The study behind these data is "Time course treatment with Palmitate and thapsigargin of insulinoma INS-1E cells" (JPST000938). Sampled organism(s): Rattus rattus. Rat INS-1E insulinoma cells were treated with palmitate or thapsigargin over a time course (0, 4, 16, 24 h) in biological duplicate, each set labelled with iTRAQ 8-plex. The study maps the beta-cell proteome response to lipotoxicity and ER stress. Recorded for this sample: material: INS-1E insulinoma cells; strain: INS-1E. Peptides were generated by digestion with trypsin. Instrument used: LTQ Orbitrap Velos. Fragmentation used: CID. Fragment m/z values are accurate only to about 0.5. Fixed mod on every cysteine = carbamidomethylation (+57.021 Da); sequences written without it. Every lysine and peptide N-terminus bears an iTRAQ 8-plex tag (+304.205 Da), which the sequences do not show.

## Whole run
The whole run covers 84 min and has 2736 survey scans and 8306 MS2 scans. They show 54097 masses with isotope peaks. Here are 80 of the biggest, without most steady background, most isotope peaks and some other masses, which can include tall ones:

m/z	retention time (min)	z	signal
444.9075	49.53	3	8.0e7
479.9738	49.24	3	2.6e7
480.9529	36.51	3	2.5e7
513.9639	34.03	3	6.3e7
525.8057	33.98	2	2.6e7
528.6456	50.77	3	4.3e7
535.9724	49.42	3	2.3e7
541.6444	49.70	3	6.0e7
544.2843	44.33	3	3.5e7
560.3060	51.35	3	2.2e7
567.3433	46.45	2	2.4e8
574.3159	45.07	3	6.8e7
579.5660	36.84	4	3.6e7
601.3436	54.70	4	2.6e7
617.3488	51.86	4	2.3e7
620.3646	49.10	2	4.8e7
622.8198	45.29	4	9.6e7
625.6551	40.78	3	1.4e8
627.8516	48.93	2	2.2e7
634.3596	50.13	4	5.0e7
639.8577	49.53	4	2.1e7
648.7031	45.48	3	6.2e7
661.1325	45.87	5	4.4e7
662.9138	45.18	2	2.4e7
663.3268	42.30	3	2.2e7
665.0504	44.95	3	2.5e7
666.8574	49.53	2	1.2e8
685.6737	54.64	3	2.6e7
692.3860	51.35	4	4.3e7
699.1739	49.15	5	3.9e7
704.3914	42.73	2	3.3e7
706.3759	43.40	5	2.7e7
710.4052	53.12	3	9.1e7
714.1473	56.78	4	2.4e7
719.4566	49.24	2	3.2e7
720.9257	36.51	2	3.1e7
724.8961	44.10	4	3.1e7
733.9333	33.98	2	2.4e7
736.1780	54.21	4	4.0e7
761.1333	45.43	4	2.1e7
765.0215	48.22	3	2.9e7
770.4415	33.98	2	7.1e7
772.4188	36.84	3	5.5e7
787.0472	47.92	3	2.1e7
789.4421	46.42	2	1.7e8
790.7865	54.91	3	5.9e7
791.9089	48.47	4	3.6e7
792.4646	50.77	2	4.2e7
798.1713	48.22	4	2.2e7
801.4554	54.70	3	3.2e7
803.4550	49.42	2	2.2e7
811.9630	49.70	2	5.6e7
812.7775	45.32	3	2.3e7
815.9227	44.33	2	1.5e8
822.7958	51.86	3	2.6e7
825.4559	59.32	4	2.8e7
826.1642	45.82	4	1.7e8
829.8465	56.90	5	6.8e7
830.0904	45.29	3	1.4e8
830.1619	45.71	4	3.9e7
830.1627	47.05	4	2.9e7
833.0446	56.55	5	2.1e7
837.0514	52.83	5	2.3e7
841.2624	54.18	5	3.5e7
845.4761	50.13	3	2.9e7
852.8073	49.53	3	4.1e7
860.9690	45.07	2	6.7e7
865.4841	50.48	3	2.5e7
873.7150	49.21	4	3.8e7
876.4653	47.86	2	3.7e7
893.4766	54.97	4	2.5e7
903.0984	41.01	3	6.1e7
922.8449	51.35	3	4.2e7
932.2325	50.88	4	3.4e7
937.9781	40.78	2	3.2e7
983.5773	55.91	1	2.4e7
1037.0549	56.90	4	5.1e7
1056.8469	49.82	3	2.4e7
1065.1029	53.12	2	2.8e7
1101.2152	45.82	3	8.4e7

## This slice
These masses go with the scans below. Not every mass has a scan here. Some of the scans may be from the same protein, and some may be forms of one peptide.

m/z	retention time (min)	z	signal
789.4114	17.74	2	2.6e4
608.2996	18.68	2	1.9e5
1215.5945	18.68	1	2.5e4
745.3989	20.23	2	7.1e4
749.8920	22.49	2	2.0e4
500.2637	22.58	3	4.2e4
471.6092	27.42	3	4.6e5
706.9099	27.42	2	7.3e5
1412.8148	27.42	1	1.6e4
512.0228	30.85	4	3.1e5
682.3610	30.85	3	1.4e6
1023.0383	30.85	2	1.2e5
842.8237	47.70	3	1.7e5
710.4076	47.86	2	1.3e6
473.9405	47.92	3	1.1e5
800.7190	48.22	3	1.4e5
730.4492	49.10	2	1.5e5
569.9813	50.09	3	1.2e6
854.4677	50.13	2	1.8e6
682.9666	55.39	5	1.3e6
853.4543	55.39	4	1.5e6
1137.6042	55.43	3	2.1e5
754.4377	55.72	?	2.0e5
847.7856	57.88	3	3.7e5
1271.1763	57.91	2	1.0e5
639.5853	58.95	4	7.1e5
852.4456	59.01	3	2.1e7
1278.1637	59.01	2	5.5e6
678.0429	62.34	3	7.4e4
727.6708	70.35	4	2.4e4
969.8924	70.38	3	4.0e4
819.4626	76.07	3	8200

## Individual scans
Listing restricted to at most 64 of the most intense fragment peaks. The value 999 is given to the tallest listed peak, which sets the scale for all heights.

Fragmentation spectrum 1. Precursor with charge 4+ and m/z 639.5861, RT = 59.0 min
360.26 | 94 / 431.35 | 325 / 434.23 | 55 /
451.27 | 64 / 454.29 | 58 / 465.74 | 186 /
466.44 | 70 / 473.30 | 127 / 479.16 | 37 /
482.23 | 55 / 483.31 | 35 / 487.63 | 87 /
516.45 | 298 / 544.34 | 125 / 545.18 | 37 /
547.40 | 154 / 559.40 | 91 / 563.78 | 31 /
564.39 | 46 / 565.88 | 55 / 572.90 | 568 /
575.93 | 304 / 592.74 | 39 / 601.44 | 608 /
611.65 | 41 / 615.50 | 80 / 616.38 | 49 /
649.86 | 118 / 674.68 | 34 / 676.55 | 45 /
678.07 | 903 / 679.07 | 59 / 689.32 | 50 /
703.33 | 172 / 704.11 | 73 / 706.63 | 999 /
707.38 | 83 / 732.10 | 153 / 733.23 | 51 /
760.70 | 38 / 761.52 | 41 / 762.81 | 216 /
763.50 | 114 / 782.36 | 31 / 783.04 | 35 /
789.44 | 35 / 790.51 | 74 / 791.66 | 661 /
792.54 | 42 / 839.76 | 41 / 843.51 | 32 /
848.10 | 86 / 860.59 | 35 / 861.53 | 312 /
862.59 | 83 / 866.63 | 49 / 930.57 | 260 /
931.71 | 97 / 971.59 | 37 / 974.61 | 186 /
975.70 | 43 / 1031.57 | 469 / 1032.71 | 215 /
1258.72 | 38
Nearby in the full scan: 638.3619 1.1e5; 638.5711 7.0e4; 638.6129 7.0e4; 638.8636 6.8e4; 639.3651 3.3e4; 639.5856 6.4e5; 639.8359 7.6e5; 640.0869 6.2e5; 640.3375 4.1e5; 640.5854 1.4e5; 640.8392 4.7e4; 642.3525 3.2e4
Call: ELENALGIGGFGYPAM(+15.99)AAINAR
Chance of being right: 0.90
Competing matches: ELENALGIGGFGYP(+15.99)AMAAINAR 0.05
The fragments leave the site open.
Peak assignments for the leading candidate:
360.26  y3
431.35  b5++
434.23  b1
465.74  y9++
473.30  y4
516.45  b7++
544.34  y5
545.18  y5 iso1
547.40  b2
572.90  b8++
575.93  y11++
601.44  b9++
615.50  y6
676.55  b3
678.07  y13++
703.33  b11++
706.63  y14++
732.10  b12++
762.81  y15++
790.51  b4
791.66  y16++
843.51  b5-H2O
848.10  y17++
861.53  b5
862.59  b5 iso1
930.57  y9
931.71  y9 iso1
974.61  b6
975.70  b6 iso1
1031.57  b7
1032.71  b7 iso1
1258.72  b10

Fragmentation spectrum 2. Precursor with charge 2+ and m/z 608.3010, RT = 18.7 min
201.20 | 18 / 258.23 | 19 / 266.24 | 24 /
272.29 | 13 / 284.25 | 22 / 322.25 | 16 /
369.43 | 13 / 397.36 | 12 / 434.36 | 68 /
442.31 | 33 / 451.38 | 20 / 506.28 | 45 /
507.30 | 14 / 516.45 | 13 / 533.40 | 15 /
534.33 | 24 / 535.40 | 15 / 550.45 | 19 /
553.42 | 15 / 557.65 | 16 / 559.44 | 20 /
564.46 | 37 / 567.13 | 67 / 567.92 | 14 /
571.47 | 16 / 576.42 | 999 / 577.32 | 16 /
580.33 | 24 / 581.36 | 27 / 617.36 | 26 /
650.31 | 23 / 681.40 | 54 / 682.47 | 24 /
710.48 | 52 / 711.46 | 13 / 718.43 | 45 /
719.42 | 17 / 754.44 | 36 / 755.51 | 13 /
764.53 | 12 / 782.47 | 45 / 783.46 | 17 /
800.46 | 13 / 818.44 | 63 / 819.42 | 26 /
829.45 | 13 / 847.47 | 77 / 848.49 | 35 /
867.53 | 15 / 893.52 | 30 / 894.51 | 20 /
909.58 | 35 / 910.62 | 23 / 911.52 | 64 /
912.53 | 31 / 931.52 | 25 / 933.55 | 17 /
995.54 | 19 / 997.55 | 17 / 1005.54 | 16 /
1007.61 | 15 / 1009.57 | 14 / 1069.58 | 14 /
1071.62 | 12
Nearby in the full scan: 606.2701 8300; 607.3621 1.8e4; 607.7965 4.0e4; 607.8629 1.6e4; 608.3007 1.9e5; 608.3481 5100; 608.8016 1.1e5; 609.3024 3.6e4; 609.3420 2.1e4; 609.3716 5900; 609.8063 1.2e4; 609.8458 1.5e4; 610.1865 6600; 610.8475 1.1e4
Call: EFEM(+15.99)SPR
Chance of being right: 0.90
Competing matches: none found
Peak assignments:
434.36  b1
506.28  y4
507.30  y4 iso1
581.36  b2
617.36  y5-H2O
710.48  b3
711.46  b3 iso1
782.47  y6
783.46  y6 iso1

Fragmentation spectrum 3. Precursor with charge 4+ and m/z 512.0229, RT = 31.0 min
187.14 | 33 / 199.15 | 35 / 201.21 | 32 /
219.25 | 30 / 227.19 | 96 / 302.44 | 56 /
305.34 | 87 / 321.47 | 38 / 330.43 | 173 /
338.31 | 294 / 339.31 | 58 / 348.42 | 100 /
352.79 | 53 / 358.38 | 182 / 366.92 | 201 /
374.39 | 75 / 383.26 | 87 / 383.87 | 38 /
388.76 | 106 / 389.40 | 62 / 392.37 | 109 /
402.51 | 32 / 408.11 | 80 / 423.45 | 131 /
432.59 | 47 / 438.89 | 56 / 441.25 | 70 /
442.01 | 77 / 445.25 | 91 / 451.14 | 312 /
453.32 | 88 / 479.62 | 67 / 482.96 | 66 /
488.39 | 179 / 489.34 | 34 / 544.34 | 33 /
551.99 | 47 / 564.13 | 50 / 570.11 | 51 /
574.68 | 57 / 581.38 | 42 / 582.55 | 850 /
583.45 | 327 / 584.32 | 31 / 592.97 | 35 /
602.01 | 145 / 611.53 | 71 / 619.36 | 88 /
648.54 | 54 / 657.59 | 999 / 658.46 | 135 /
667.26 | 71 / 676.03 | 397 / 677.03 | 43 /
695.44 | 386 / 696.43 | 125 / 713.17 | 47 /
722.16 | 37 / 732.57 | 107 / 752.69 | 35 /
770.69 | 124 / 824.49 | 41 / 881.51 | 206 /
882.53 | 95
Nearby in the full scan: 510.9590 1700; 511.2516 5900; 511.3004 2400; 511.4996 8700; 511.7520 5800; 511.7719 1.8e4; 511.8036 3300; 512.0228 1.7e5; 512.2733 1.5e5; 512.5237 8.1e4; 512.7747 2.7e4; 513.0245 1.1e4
Call: SNPEKGEIEDYR
Chance of being right: 0.99
Competing matches: none found
Peak assignments:
227.19  y3++
338.31  y2
348.42  y5++
366.92  b4++
392.37  b1
441.25  y7++
453.32  y3
488.39  b2-H2O
582.55  y4
583.45  y4 iso1
611.53  b6++
657.59  y8++
676.03  b7++
695.44  y5
696.43  y5 iso1
722.16  y9++
732.57  b4 or b8++
770.69  y10++
824.49  y6
881.51  y7
882.53  y7 iso1

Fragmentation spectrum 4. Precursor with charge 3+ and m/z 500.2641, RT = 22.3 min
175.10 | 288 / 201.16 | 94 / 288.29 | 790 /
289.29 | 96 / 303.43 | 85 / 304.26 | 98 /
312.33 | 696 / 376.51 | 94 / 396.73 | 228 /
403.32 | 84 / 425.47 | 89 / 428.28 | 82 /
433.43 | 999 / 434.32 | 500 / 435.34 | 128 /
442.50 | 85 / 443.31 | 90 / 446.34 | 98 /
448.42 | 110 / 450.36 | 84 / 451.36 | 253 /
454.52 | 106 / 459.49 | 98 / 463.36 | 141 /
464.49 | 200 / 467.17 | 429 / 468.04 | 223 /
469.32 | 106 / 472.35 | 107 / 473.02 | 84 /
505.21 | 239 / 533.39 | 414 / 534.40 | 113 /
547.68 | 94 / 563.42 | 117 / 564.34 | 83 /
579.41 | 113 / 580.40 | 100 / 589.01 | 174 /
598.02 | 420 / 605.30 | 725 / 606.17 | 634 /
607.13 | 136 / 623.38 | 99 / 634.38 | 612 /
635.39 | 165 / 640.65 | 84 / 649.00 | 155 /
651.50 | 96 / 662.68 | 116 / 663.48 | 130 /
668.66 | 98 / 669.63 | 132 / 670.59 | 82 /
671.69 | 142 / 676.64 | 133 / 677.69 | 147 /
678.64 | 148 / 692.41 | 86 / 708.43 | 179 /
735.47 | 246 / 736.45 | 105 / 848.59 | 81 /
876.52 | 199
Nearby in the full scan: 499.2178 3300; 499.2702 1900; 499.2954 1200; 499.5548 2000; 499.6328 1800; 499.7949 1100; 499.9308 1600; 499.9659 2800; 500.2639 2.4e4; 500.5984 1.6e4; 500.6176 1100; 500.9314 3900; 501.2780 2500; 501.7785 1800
Call: EAEIEYRER
Chance of being right: 0.99
Competing matches: none found
Peak assignments:
175.10  y1
304.26  y2
312.33  y4++
433.43  y6++
443.31  y3-NH3
533.39  y8++
623.38  y4
634.38  b3
635.39  b3 iso1
876.52  b5

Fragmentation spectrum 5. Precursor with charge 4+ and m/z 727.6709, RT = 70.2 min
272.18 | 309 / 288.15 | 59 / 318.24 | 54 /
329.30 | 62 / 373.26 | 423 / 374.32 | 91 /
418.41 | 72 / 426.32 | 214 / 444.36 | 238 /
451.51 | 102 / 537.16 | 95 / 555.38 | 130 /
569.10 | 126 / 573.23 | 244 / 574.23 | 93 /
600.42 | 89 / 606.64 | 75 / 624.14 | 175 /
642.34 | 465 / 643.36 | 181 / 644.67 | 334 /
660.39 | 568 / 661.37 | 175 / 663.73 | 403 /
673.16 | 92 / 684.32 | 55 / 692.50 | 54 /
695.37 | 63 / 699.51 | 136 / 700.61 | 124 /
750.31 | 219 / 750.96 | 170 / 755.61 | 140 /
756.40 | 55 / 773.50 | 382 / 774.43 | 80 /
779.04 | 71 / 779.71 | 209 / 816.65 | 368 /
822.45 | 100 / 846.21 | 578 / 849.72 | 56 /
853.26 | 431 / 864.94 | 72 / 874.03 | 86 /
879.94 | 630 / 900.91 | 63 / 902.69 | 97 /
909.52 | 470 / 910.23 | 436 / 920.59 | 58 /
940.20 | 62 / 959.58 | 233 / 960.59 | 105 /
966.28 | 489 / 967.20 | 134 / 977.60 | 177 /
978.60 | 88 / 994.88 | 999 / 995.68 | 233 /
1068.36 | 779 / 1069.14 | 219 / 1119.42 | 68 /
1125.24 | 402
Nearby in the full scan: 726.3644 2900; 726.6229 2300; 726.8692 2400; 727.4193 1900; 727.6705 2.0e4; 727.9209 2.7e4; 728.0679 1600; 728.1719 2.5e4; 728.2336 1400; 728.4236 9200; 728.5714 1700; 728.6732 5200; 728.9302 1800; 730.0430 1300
Call: ILSVPKVDDEILGFISEATPR
Chance of being right: 0.99
Competing matches: none found
Peak assignments:
272.18  y2
373.26  y3
374.32  y3 iso1
418.41  b1
426.32  y4-H2O
444.36  y4
555.38  y5-H2O
573.23  y5
574.23  y5 iso1
600.42  b3-H2O
624.14  b6++
660.39  y6
661.37  y6 iso1
699.51  b4-H2O
773.50  y7
774.43  y7 iso1
853.26  b10++
909.52  b11++
920.59  y8
959.58  y9-H2O
960.59  y9-H2O iso1
966.28  b12++
977.60  y9
978.60  y9 iso1
994.88  b13++
1068.36  b14++

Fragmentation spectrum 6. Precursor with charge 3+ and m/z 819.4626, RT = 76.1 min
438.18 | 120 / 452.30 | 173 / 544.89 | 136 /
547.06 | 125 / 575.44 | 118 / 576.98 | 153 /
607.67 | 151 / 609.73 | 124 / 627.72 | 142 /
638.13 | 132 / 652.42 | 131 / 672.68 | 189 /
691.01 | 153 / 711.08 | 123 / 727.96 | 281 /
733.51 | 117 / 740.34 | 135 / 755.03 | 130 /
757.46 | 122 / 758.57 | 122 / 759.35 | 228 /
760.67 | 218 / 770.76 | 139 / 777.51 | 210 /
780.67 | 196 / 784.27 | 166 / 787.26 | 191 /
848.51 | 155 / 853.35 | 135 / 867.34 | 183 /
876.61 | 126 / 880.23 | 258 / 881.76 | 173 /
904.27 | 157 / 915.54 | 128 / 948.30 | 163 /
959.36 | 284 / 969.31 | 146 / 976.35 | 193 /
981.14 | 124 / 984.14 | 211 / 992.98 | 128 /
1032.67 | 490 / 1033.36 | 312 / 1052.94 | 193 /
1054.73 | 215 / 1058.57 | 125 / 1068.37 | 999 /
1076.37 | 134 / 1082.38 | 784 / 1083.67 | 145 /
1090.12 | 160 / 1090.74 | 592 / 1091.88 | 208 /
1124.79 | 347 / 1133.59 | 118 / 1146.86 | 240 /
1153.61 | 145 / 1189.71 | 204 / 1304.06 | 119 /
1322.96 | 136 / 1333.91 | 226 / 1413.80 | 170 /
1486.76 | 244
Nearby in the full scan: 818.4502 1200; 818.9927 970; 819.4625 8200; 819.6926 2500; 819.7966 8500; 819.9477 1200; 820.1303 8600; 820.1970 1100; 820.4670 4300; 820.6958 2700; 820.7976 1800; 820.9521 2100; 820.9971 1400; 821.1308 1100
Call: no peptide assigned

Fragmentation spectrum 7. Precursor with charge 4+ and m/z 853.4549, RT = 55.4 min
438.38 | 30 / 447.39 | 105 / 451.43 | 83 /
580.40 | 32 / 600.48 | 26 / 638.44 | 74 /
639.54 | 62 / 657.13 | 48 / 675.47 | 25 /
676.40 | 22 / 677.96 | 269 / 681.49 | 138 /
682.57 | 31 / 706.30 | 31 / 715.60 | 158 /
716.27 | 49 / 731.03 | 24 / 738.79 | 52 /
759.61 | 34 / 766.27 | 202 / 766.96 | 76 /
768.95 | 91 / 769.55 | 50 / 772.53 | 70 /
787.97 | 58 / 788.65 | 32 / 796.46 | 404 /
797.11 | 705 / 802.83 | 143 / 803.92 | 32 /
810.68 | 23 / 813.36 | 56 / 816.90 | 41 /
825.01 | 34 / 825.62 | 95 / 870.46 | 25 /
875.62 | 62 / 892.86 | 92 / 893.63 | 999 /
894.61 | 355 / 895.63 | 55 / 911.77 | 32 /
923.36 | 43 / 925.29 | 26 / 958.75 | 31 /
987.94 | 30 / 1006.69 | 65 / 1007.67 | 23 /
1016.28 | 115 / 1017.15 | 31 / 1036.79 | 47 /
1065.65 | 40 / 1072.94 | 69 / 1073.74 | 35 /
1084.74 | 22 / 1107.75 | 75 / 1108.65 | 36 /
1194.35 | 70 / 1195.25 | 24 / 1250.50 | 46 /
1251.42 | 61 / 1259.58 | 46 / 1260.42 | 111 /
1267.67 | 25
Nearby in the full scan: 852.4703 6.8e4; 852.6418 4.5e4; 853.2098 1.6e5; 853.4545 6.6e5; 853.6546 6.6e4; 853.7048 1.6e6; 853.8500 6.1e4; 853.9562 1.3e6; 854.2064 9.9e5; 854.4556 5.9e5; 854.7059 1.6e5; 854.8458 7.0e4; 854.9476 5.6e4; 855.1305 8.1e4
Call: AFDEKLFTFHADICTLPDTEK
Chance of being right: 0.99
Competing matches: none found
Peak assignments:
447.39  y5++
451.43  y1
580.40  y2
600.48  b5++
638.44  b3
677.96  b12+++
681.49  y3
682.57  y3 iso1
715.60  b13+++
768.95  b14+++
796.46  y4
802.83  b15+++
893.63  y5
894.61  y5 iso1
958.75  b11++
1006.69  y6
1007.67  y6 iso1
1016.28  b12++
1107.75  y7
1108.65  y7 iso1
1267.67  y8

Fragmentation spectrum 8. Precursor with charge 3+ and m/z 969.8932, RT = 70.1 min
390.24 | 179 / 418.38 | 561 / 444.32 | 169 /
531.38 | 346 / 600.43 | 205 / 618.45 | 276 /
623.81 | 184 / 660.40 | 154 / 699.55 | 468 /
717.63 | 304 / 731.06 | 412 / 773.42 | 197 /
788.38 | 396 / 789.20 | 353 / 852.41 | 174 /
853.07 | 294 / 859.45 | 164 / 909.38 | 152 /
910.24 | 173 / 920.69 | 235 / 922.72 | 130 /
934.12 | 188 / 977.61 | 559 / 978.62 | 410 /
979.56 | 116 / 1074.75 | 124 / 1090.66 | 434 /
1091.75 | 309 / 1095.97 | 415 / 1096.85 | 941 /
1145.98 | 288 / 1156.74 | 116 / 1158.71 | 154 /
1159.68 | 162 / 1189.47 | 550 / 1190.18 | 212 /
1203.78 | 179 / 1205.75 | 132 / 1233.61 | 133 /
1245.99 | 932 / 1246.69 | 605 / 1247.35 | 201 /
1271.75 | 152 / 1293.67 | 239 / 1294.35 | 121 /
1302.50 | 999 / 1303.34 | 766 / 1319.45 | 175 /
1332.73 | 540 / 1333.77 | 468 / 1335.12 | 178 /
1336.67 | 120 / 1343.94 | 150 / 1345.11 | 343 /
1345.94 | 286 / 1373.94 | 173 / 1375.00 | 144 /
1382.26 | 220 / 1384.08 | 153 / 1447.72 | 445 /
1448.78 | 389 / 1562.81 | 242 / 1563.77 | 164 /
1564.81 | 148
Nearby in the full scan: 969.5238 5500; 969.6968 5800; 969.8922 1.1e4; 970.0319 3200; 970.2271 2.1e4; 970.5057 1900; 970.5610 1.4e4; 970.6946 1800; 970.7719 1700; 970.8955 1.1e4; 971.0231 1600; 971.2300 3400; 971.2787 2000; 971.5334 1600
Same neutral mass as scan 5, in a different charge state and at about the same time. Shared peaks include that scan's b1, b10++, y4, y6, y7, y8 and y9.
Call: ILSVPKVDDEILGFISEATPR
Chance of being right: 0.99
Competing matches: none found
Peak assignments:
390.24  a1
418.38  b1
444.32  y4
531.38  b2
600.43  b3-H2O
618.45  b3
660.40  y6
699.55  b4-H2O
717.63  b4
731.06  b8++ or y17+++
773.42  y7
788.38  b9++
853.07  b10++
920.69  y8
977.61  y9
978.62  y9 iso1
1090.66  y10
1091.75  y10 iso1
1095.97  y17++
1145.98  y18++
1189.47  y19++
1203.78  y11
1245.99  y20++
1246.69  b6
1332.73  y12
1333.77  y12 iso1
1447.72  y13
1448.78  y13 iso1
1562.81  y14
1563.77  y14 iso1

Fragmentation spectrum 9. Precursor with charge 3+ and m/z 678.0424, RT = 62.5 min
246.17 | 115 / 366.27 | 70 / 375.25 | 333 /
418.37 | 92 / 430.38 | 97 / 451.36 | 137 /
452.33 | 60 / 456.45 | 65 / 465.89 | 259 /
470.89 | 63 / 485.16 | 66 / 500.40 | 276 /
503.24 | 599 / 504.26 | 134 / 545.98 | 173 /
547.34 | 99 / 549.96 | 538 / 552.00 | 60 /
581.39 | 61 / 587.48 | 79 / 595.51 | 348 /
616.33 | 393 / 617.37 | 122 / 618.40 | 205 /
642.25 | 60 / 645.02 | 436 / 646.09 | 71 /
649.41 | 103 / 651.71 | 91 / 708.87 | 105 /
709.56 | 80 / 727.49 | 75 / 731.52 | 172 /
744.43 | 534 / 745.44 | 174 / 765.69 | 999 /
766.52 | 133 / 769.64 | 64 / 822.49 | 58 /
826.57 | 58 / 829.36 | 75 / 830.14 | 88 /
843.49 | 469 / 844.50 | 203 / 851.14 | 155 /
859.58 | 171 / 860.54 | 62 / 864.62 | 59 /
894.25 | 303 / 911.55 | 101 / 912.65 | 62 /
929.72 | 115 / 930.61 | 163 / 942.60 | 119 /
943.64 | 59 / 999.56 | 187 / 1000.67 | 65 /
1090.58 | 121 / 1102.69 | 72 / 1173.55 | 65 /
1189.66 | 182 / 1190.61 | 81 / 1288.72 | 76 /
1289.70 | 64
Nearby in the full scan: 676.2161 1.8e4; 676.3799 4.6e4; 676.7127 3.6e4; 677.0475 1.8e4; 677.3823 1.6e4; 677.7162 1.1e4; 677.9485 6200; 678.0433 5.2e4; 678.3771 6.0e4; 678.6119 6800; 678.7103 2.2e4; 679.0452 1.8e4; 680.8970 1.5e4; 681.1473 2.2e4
Call: LEALQACVVQLQEAR
Chance of being right: 0.99
Competing matches: none found
Peak assignments:
246.17  y2
366.27  b4++
375.25  y3
418.37  b1
465.89  b6++
503.24  y4
504.26  y4 iso1
545.98  b7++
547.34  b2
552.00  y9++
587.48  y10++
595.51  b8++
616.33  y5
617.37  y5 iso1
618.40  b3
645.02  b9++
651.71  y11++
708.87  b10++
727.49  y6-NH3
731.52  b4
744.43  y6
745.44  y6 iso1
765.69  b11++
826.57  y7-NH3
843.49  y7
844.50  y7 iso1
859.58  b5
860.54  b5 iso1
894.25  b13++
929.72  b14++
930.61  b6
942.60  y8
943.64  y8 iso1
1090.58  b7
1102.69  y9
1173.55  y10
1189.66  b8
1190.61  b8 iso1
1288.72  b9
1289.70  b9 iso1

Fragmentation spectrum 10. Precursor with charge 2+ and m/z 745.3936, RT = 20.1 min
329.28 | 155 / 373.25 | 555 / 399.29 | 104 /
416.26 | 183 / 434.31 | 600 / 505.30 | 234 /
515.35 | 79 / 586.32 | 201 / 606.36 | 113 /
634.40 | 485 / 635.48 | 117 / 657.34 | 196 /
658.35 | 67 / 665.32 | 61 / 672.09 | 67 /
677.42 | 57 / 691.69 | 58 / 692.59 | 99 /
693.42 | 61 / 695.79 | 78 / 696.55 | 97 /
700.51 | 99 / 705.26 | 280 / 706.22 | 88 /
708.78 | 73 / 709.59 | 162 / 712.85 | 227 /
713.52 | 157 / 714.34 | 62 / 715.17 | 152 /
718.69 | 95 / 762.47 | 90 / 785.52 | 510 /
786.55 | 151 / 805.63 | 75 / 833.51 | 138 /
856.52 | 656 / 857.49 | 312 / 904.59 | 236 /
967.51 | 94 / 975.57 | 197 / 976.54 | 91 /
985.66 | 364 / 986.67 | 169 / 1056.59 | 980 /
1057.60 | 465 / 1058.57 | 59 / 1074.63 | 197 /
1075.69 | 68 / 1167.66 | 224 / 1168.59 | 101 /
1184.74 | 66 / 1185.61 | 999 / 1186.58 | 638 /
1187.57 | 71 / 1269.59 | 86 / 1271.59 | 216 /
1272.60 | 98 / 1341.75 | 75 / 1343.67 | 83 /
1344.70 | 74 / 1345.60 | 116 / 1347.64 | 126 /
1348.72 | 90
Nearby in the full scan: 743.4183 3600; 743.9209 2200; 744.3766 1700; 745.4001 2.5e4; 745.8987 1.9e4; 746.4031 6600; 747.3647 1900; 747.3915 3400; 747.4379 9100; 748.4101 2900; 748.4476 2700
Call: EAEAGAAAVGPSR
Chance of being right: 0.90
Competing matches: none found
Peak assignments:
329.28  y7++
399.29  y4-NH3
416.26  y4
434.31  b1
505.30  b2
515.35  y5
586.32  y6
606.36  a3
634.40  b3
635.48  b3 iso1
657.34  y7
658.35  y7 iso1
677.42  a4
762.47  b5
785.52  y9
786.55  y9 iso1
805.63  a6
833.51  b6
856.52  y10
857.49  y10 iso1
904.59  b7
967.51  y11-H2O
975.57  b8
976.54  b8 iso1
985.66  y11
986.67  y11 iso1
1056.59  y12
1057.60  y12 iso1
1074.63  b9
1075.69  b9 iso1

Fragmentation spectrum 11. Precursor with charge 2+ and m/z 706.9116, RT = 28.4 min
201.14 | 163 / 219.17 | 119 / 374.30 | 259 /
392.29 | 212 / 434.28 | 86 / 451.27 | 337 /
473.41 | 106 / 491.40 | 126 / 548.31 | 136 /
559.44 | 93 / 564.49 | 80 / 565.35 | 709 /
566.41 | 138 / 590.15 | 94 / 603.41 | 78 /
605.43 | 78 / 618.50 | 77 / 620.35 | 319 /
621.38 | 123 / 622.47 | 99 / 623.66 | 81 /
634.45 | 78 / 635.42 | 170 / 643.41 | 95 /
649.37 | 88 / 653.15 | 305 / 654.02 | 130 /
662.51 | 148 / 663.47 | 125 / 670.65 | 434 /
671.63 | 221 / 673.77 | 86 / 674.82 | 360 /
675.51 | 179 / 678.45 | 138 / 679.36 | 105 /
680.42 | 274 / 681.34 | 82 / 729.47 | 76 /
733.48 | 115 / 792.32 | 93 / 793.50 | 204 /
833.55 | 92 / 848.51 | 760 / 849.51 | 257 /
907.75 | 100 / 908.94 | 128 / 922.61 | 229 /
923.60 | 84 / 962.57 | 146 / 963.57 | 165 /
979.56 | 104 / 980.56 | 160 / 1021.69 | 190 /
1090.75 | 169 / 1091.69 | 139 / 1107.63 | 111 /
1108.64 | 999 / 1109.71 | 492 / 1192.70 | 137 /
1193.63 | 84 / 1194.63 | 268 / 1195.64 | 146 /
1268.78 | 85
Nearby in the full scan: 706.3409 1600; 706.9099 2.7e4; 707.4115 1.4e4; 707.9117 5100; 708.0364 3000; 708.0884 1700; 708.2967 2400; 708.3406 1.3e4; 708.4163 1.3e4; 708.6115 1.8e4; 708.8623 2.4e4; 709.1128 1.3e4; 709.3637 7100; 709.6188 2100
Call: SVEIDNK
Chance of being right: 0.99
Competing matches: none found
Peak assignments:
392.29  b1
434.28  y1-NH3
451.27  y1
473.41  b2-H2O
491.40  b2
565.35  y2
566.41  y2 iso1
603.41  b3-NH3
620.35  b3
621.38  b3 iso1
680.42  y3
681.34  y3 iso1
733.48  b4
793.50  y4
848.51  b5
849.51  b5 iso1
922.61  y5
923.60  y5 iso1
962.57  b6
1021.69  y6

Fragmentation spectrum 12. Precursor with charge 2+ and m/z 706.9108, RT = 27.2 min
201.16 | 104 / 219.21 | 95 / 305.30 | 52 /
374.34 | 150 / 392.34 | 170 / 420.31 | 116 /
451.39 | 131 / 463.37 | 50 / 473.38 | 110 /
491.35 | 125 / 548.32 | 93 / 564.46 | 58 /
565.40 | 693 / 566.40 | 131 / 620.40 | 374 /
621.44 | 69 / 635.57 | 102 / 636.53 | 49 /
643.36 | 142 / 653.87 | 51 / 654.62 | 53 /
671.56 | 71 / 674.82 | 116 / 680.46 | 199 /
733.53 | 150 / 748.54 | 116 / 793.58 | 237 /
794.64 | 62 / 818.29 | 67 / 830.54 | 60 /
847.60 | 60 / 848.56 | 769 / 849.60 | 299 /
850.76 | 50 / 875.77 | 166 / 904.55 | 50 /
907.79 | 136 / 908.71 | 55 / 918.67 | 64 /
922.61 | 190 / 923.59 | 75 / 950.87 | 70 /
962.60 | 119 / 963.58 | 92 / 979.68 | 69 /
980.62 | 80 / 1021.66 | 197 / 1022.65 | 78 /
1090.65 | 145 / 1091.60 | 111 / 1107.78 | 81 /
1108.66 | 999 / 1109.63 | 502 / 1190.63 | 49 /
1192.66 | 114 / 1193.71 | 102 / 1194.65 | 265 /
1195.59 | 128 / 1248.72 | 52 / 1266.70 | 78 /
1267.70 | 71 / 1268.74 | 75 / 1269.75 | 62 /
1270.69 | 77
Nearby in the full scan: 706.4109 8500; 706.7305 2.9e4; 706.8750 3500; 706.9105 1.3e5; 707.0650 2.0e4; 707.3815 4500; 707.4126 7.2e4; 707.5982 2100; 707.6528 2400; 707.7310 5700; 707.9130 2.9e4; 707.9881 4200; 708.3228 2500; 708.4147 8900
The same precursor as scan 11. Recurring here: scan 11's b5, b6, y1, y2, y3, y4, y5 and y6.
Call: SVEIDNK
Chance of being right: 0.99
Competing matches: none found
Peak assignments:
392.34  b1
451.39  y1
463.37  a2
473.38  b2-H2O
491.35  b2
548.32  y2-NH3
565.40  y2
566.40  y2 iso1
620.40  b3
621.44  b3 iso1
680.46  y3
733.53  b4
793.58  y4
794.64  y4 iso1
830.54  b5-H2O
848.56  b5
849.60  b5 iso1
904.55  y5-H2O
922.61  y5
923.59  y5 iso1
962.60  b6
963.58  b6 iso1
1021.66  y6
1022.65  y6 iso1

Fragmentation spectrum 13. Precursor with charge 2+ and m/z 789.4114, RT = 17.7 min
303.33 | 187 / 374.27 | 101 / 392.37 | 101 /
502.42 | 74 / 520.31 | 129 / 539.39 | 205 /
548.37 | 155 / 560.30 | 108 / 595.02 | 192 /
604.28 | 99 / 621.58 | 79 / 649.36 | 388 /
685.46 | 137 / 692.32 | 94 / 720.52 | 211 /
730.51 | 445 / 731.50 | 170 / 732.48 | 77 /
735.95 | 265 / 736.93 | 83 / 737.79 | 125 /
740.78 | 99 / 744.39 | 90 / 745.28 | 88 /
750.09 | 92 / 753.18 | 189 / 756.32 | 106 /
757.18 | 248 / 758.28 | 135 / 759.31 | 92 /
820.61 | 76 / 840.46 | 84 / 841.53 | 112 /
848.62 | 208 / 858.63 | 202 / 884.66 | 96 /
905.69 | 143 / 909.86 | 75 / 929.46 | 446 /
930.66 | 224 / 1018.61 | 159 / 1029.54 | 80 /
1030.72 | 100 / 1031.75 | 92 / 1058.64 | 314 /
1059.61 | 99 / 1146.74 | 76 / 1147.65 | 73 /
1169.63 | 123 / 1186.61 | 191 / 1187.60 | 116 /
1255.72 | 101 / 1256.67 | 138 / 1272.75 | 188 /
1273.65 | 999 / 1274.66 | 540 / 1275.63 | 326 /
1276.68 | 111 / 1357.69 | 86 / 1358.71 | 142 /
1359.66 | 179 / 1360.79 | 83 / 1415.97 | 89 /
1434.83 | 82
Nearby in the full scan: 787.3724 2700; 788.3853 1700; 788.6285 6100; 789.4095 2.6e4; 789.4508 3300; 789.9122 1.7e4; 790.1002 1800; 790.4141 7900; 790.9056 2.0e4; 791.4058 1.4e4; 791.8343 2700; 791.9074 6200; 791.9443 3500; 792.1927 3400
Call: SQEAQGLQEQR
Chance of being right: 0.99
Competing matches: none found
Peak assignments:
303.33  y2
392.37  b1
502.42  b2-H2O
520.31  b2
560.30  y4
621.58  a3
649.36  b3
720.52  b4
730.51  y6
731.50  y6 iso1
820.61  a5
840.46  y7-H2O
841.53  y7-NH3
848.62  b5
858.63  y7
905.69  b6
929.46  y8
930.66  y8 iso1
1018.61  b7
1058.64  y9
1059.61  y9 iso1
1146.74  b8
1169.63  y10-NH3
1186.61  y10
1187.60  y10 iso1

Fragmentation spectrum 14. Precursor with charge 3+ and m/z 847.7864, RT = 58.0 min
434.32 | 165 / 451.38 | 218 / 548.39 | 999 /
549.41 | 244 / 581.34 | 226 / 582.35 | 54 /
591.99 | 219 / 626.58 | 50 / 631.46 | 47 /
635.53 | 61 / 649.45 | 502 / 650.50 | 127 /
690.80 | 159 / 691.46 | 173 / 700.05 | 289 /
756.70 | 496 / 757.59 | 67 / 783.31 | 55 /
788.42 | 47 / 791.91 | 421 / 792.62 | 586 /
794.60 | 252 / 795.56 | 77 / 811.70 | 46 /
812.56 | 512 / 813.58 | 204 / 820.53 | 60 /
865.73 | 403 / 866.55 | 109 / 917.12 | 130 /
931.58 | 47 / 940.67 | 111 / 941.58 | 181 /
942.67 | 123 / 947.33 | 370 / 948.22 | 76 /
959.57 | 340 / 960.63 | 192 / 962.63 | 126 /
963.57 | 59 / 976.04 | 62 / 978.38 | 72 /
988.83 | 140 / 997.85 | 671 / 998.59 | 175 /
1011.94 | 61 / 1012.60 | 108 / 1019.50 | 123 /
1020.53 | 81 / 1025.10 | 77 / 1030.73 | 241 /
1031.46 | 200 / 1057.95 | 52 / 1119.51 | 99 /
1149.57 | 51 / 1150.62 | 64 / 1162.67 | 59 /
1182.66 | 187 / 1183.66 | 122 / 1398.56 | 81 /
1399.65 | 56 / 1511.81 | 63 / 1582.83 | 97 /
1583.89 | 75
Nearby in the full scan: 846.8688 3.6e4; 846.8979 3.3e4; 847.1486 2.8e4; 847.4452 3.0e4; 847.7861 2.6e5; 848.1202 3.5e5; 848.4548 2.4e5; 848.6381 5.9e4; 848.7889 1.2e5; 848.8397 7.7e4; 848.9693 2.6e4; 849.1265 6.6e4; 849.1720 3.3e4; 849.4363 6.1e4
Call: EFPGNLGYSELAFYTPK
Chance of being right: 0.99
Competing matches: none found
Peak assignments:
434.32  b1
451.38  y1
548.39  y2
549.41  y2 iso1
581.34  b2
582.35  b2 iso1
591.99  b8++
626.58  b9-H2O++
631.46  y3-H2O
635.53  b9++
649.45  y3
650.50  y3 iso1
690.80  b10-H2O++
700.05  b10++
756.70  b11++
791.91  b12++
794.60  y4-H2O
812.56  y4
813.58  y4 iso1
865.73  b13++
941.58  y5-H2O
942.67  y5-H2O iso1
947.33  b14++
959.57  y5
960.63  y5 iso1
962.63  b6
963.57  b6 iso1
988.83  b15-H2O++
997.85  b15++
1012.60  y6-H2O
1019.50  b7
1020.53  b7 iso1
1030.73  y6
1182.66  b8
1183.66  b8 iso1
1511.81  b11
1582.83  b12
1583.89  b12 iso1

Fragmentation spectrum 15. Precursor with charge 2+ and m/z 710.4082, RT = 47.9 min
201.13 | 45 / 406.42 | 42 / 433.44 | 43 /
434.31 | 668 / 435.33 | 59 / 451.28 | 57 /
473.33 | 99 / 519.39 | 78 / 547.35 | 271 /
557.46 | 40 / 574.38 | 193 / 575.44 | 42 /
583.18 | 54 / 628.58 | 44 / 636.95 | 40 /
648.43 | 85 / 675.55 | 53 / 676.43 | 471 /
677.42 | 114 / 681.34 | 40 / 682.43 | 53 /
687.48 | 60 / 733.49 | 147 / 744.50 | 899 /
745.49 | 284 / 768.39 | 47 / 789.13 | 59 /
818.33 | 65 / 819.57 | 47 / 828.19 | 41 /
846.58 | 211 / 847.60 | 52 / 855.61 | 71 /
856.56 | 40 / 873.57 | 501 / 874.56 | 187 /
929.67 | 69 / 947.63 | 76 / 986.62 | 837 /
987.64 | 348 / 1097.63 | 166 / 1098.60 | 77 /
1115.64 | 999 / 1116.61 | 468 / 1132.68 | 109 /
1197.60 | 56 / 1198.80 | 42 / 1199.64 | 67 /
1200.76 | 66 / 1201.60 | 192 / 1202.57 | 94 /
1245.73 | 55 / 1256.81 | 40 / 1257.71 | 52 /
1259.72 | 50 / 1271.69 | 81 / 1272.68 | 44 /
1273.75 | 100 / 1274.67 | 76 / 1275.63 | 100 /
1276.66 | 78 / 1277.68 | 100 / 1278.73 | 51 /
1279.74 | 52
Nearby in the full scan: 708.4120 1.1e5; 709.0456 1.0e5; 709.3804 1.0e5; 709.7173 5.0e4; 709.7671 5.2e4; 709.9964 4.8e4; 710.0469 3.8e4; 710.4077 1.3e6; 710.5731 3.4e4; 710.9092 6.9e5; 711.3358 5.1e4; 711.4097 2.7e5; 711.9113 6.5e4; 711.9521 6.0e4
Call: ELEGLTGQLR
Chance of being right: 0.99
Competing matches: none found
Peak assignments:
406.42  a1
434.31  b1
435.33  b1 iso1
473.33  y4
519.39  a2
547.35  b2
574.38  y5
575.44  y5 iso1
648.43  a3
676.43  b3
677.42  b3 iso1
687.48  y6
733.49  b4
744.50  y7
745.49  y7 iso1
846.58  b5
847.60  b5 iso1
855.61  y8-H2O
873.57  y8
874.56  y8 iso1
929.67  b6-H2O
947.63  b6
986.62  y9
987.64  y9 iso1
1115.64  b8-NH3
1116.61  b8-NH3 iso1
1132.68  b8
1245.73  b9

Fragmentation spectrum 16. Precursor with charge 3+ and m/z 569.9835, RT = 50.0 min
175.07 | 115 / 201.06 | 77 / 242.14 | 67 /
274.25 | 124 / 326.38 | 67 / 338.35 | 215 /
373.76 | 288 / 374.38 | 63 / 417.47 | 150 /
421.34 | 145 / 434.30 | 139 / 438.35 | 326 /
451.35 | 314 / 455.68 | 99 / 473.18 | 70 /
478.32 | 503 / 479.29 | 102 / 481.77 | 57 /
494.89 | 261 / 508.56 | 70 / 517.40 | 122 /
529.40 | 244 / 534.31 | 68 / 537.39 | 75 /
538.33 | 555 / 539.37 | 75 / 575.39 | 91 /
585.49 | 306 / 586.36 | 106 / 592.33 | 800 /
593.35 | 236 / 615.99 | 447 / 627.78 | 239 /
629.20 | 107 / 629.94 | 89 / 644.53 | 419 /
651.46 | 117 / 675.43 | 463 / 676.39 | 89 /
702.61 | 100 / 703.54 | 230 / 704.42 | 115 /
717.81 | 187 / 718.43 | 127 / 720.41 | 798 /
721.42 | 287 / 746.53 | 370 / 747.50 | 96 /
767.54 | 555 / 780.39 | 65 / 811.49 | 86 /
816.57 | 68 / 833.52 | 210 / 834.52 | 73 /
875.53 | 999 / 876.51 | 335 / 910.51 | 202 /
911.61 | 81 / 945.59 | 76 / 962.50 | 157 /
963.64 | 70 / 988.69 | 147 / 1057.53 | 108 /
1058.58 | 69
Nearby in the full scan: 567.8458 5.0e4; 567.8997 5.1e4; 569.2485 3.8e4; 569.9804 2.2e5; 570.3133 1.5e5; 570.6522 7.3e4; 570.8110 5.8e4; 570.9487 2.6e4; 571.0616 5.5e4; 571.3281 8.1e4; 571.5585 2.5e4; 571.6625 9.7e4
Call: EQLAELQNGFVR
Chance of being right: 0.99
Competing matches: none found
Peak assignments:
175.07  y1
274.25  y2
338.35  b3++
373.76  b4++
417.47  y7++
421.34  y3
434.30  b1
438.35  b5++
478.32  y4
479.29  y4 iso1
481.77  y8++
494.89  b6++
517.40  y9++
534.31  a2
575.39  y5-NH3
592.33  y5
593.35  y5 iso1
615.99  b8++
644.53  b9++
675.43  b3
676.39  b3 iso1
717.81  b10++
720.41  y6
721.42  y6 iso1
746.53  b4
747.50  b4 iso1
767.54  b11++
816.57  y7-NH3
833.52  y7
834.52  y7 iso1
875.53  b5
876.51  b5 iso1
945.59  y8-NH3
962.50  y8
963.64  y8 iso1
988.69  b6

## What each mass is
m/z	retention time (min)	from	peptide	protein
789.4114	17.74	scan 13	SQEAQGLQEQR	Golga2
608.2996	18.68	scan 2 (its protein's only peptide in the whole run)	EFEM(+15.99)SPR	Fgd6 (rests on one peptide)
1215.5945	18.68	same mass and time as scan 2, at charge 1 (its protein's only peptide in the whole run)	EFEM(+15.99)SPR	Fgd6 (rests on one peptide)
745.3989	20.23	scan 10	EAEAGAAAVGPSR	Vps18
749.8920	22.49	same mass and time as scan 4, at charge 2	EAEIEYRER	Slc30a9
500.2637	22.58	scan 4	EAEIEYRER	Slc30a9
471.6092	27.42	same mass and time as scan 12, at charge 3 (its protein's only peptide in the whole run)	SVEIDNK	Yme1l1 (rests on one peptide)
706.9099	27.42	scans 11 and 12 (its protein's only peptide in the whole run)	SVEIDNK	Yme1l1 (rests on one peptide)
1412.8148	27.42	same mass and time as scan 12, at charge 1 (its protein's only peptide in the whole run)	SVEIDNK	Yme1l1 (rests on one peptide)
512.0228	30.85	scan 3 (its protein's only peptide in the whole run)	SNPEKGEIEDYR	Pnpt1 (rests on one peptide)
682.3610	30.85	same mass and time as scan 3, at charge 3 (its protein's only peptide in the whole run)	SNPEKGEIEDYR	Pnpt1 (rests on one peptide)
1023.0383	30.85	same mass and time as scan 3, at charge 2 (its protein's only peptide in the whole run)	SNPEKGEIEDYR	Pnpt1 (rests on one peptide)
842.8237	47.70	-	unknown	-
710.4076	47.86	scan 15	ELEGLTGQLR	Golga2
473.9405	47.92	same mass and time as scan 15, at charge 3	ELEGLTGQLR	Golga2
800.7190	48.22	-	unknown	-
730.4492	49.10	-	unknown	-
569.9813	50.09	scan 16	EQLAELQNGFVR	Golga2
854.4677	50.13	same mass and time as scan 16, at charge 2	EQLAELQNGFVR	Golga2
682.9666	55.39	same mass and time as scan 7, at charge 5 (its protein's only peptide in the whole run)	AFDEKLFTFHADICTLPDTEK	ALB of Bos taurus, a contaminant (rests on one peptide)
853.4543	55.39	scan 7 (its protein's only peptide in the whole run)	AFDEKLFTFHADICTLPDTEK	ALB of Bos taurus, a contaminant (rests on one peptide)
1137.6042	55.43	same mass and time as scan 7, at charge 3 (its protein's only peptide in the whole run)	AFDEKLFTFHADICTLPDTEK	ALB of Bos taurus, a contaminant (rests on one peptide)
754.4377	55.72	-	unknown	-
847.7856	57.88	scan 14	EFPGNLGYSELAFYTPK	Vps18
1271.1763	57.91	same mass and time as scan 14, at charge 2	EFPGNLGYSELAFYTPK	Vps18
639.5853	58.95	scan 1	ELENALGIGGFGYPAM(+15.99)AAINAR (site uncertain)	Pdia6
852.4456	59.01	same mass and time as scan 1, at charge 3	ELENALGIGGFGYPAM(+15.99)AAINAR (site uncertain)	Pdia6
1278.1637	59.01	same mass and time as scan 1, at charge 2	ELENALGIGGFGYPAM(+15.99)AAINAR (site uncertain)	Pdia6
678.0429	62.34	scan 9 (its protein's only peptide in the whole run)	LEALQACVVQLQEAR	Atg16l2 (rests on one peptide)
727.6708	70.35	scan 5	ILSVPKVDDEILGFISEATPR	Tmpo
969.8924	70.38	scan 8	ILSVPKVDDEILGFISEATPR	Tmpo
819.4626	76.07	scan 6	unknown	-

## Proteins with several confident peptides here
- Scans 10 and 14: 2 peptides of Vacuolar protein sorting-associated protein 18 homolog (Vps18, F7F0E9, Rattus norvegicus). These scans cover residues 260-276 and 917-929 of its 973 residues.
- Scans 13, 15 and 16: 3 peptides of Golgin subfamily A member 2 (Golga2, Q62839, Rattus norvegicus). These scans cover residues 475-484, 547-558 and 602-612 of its 998 residues.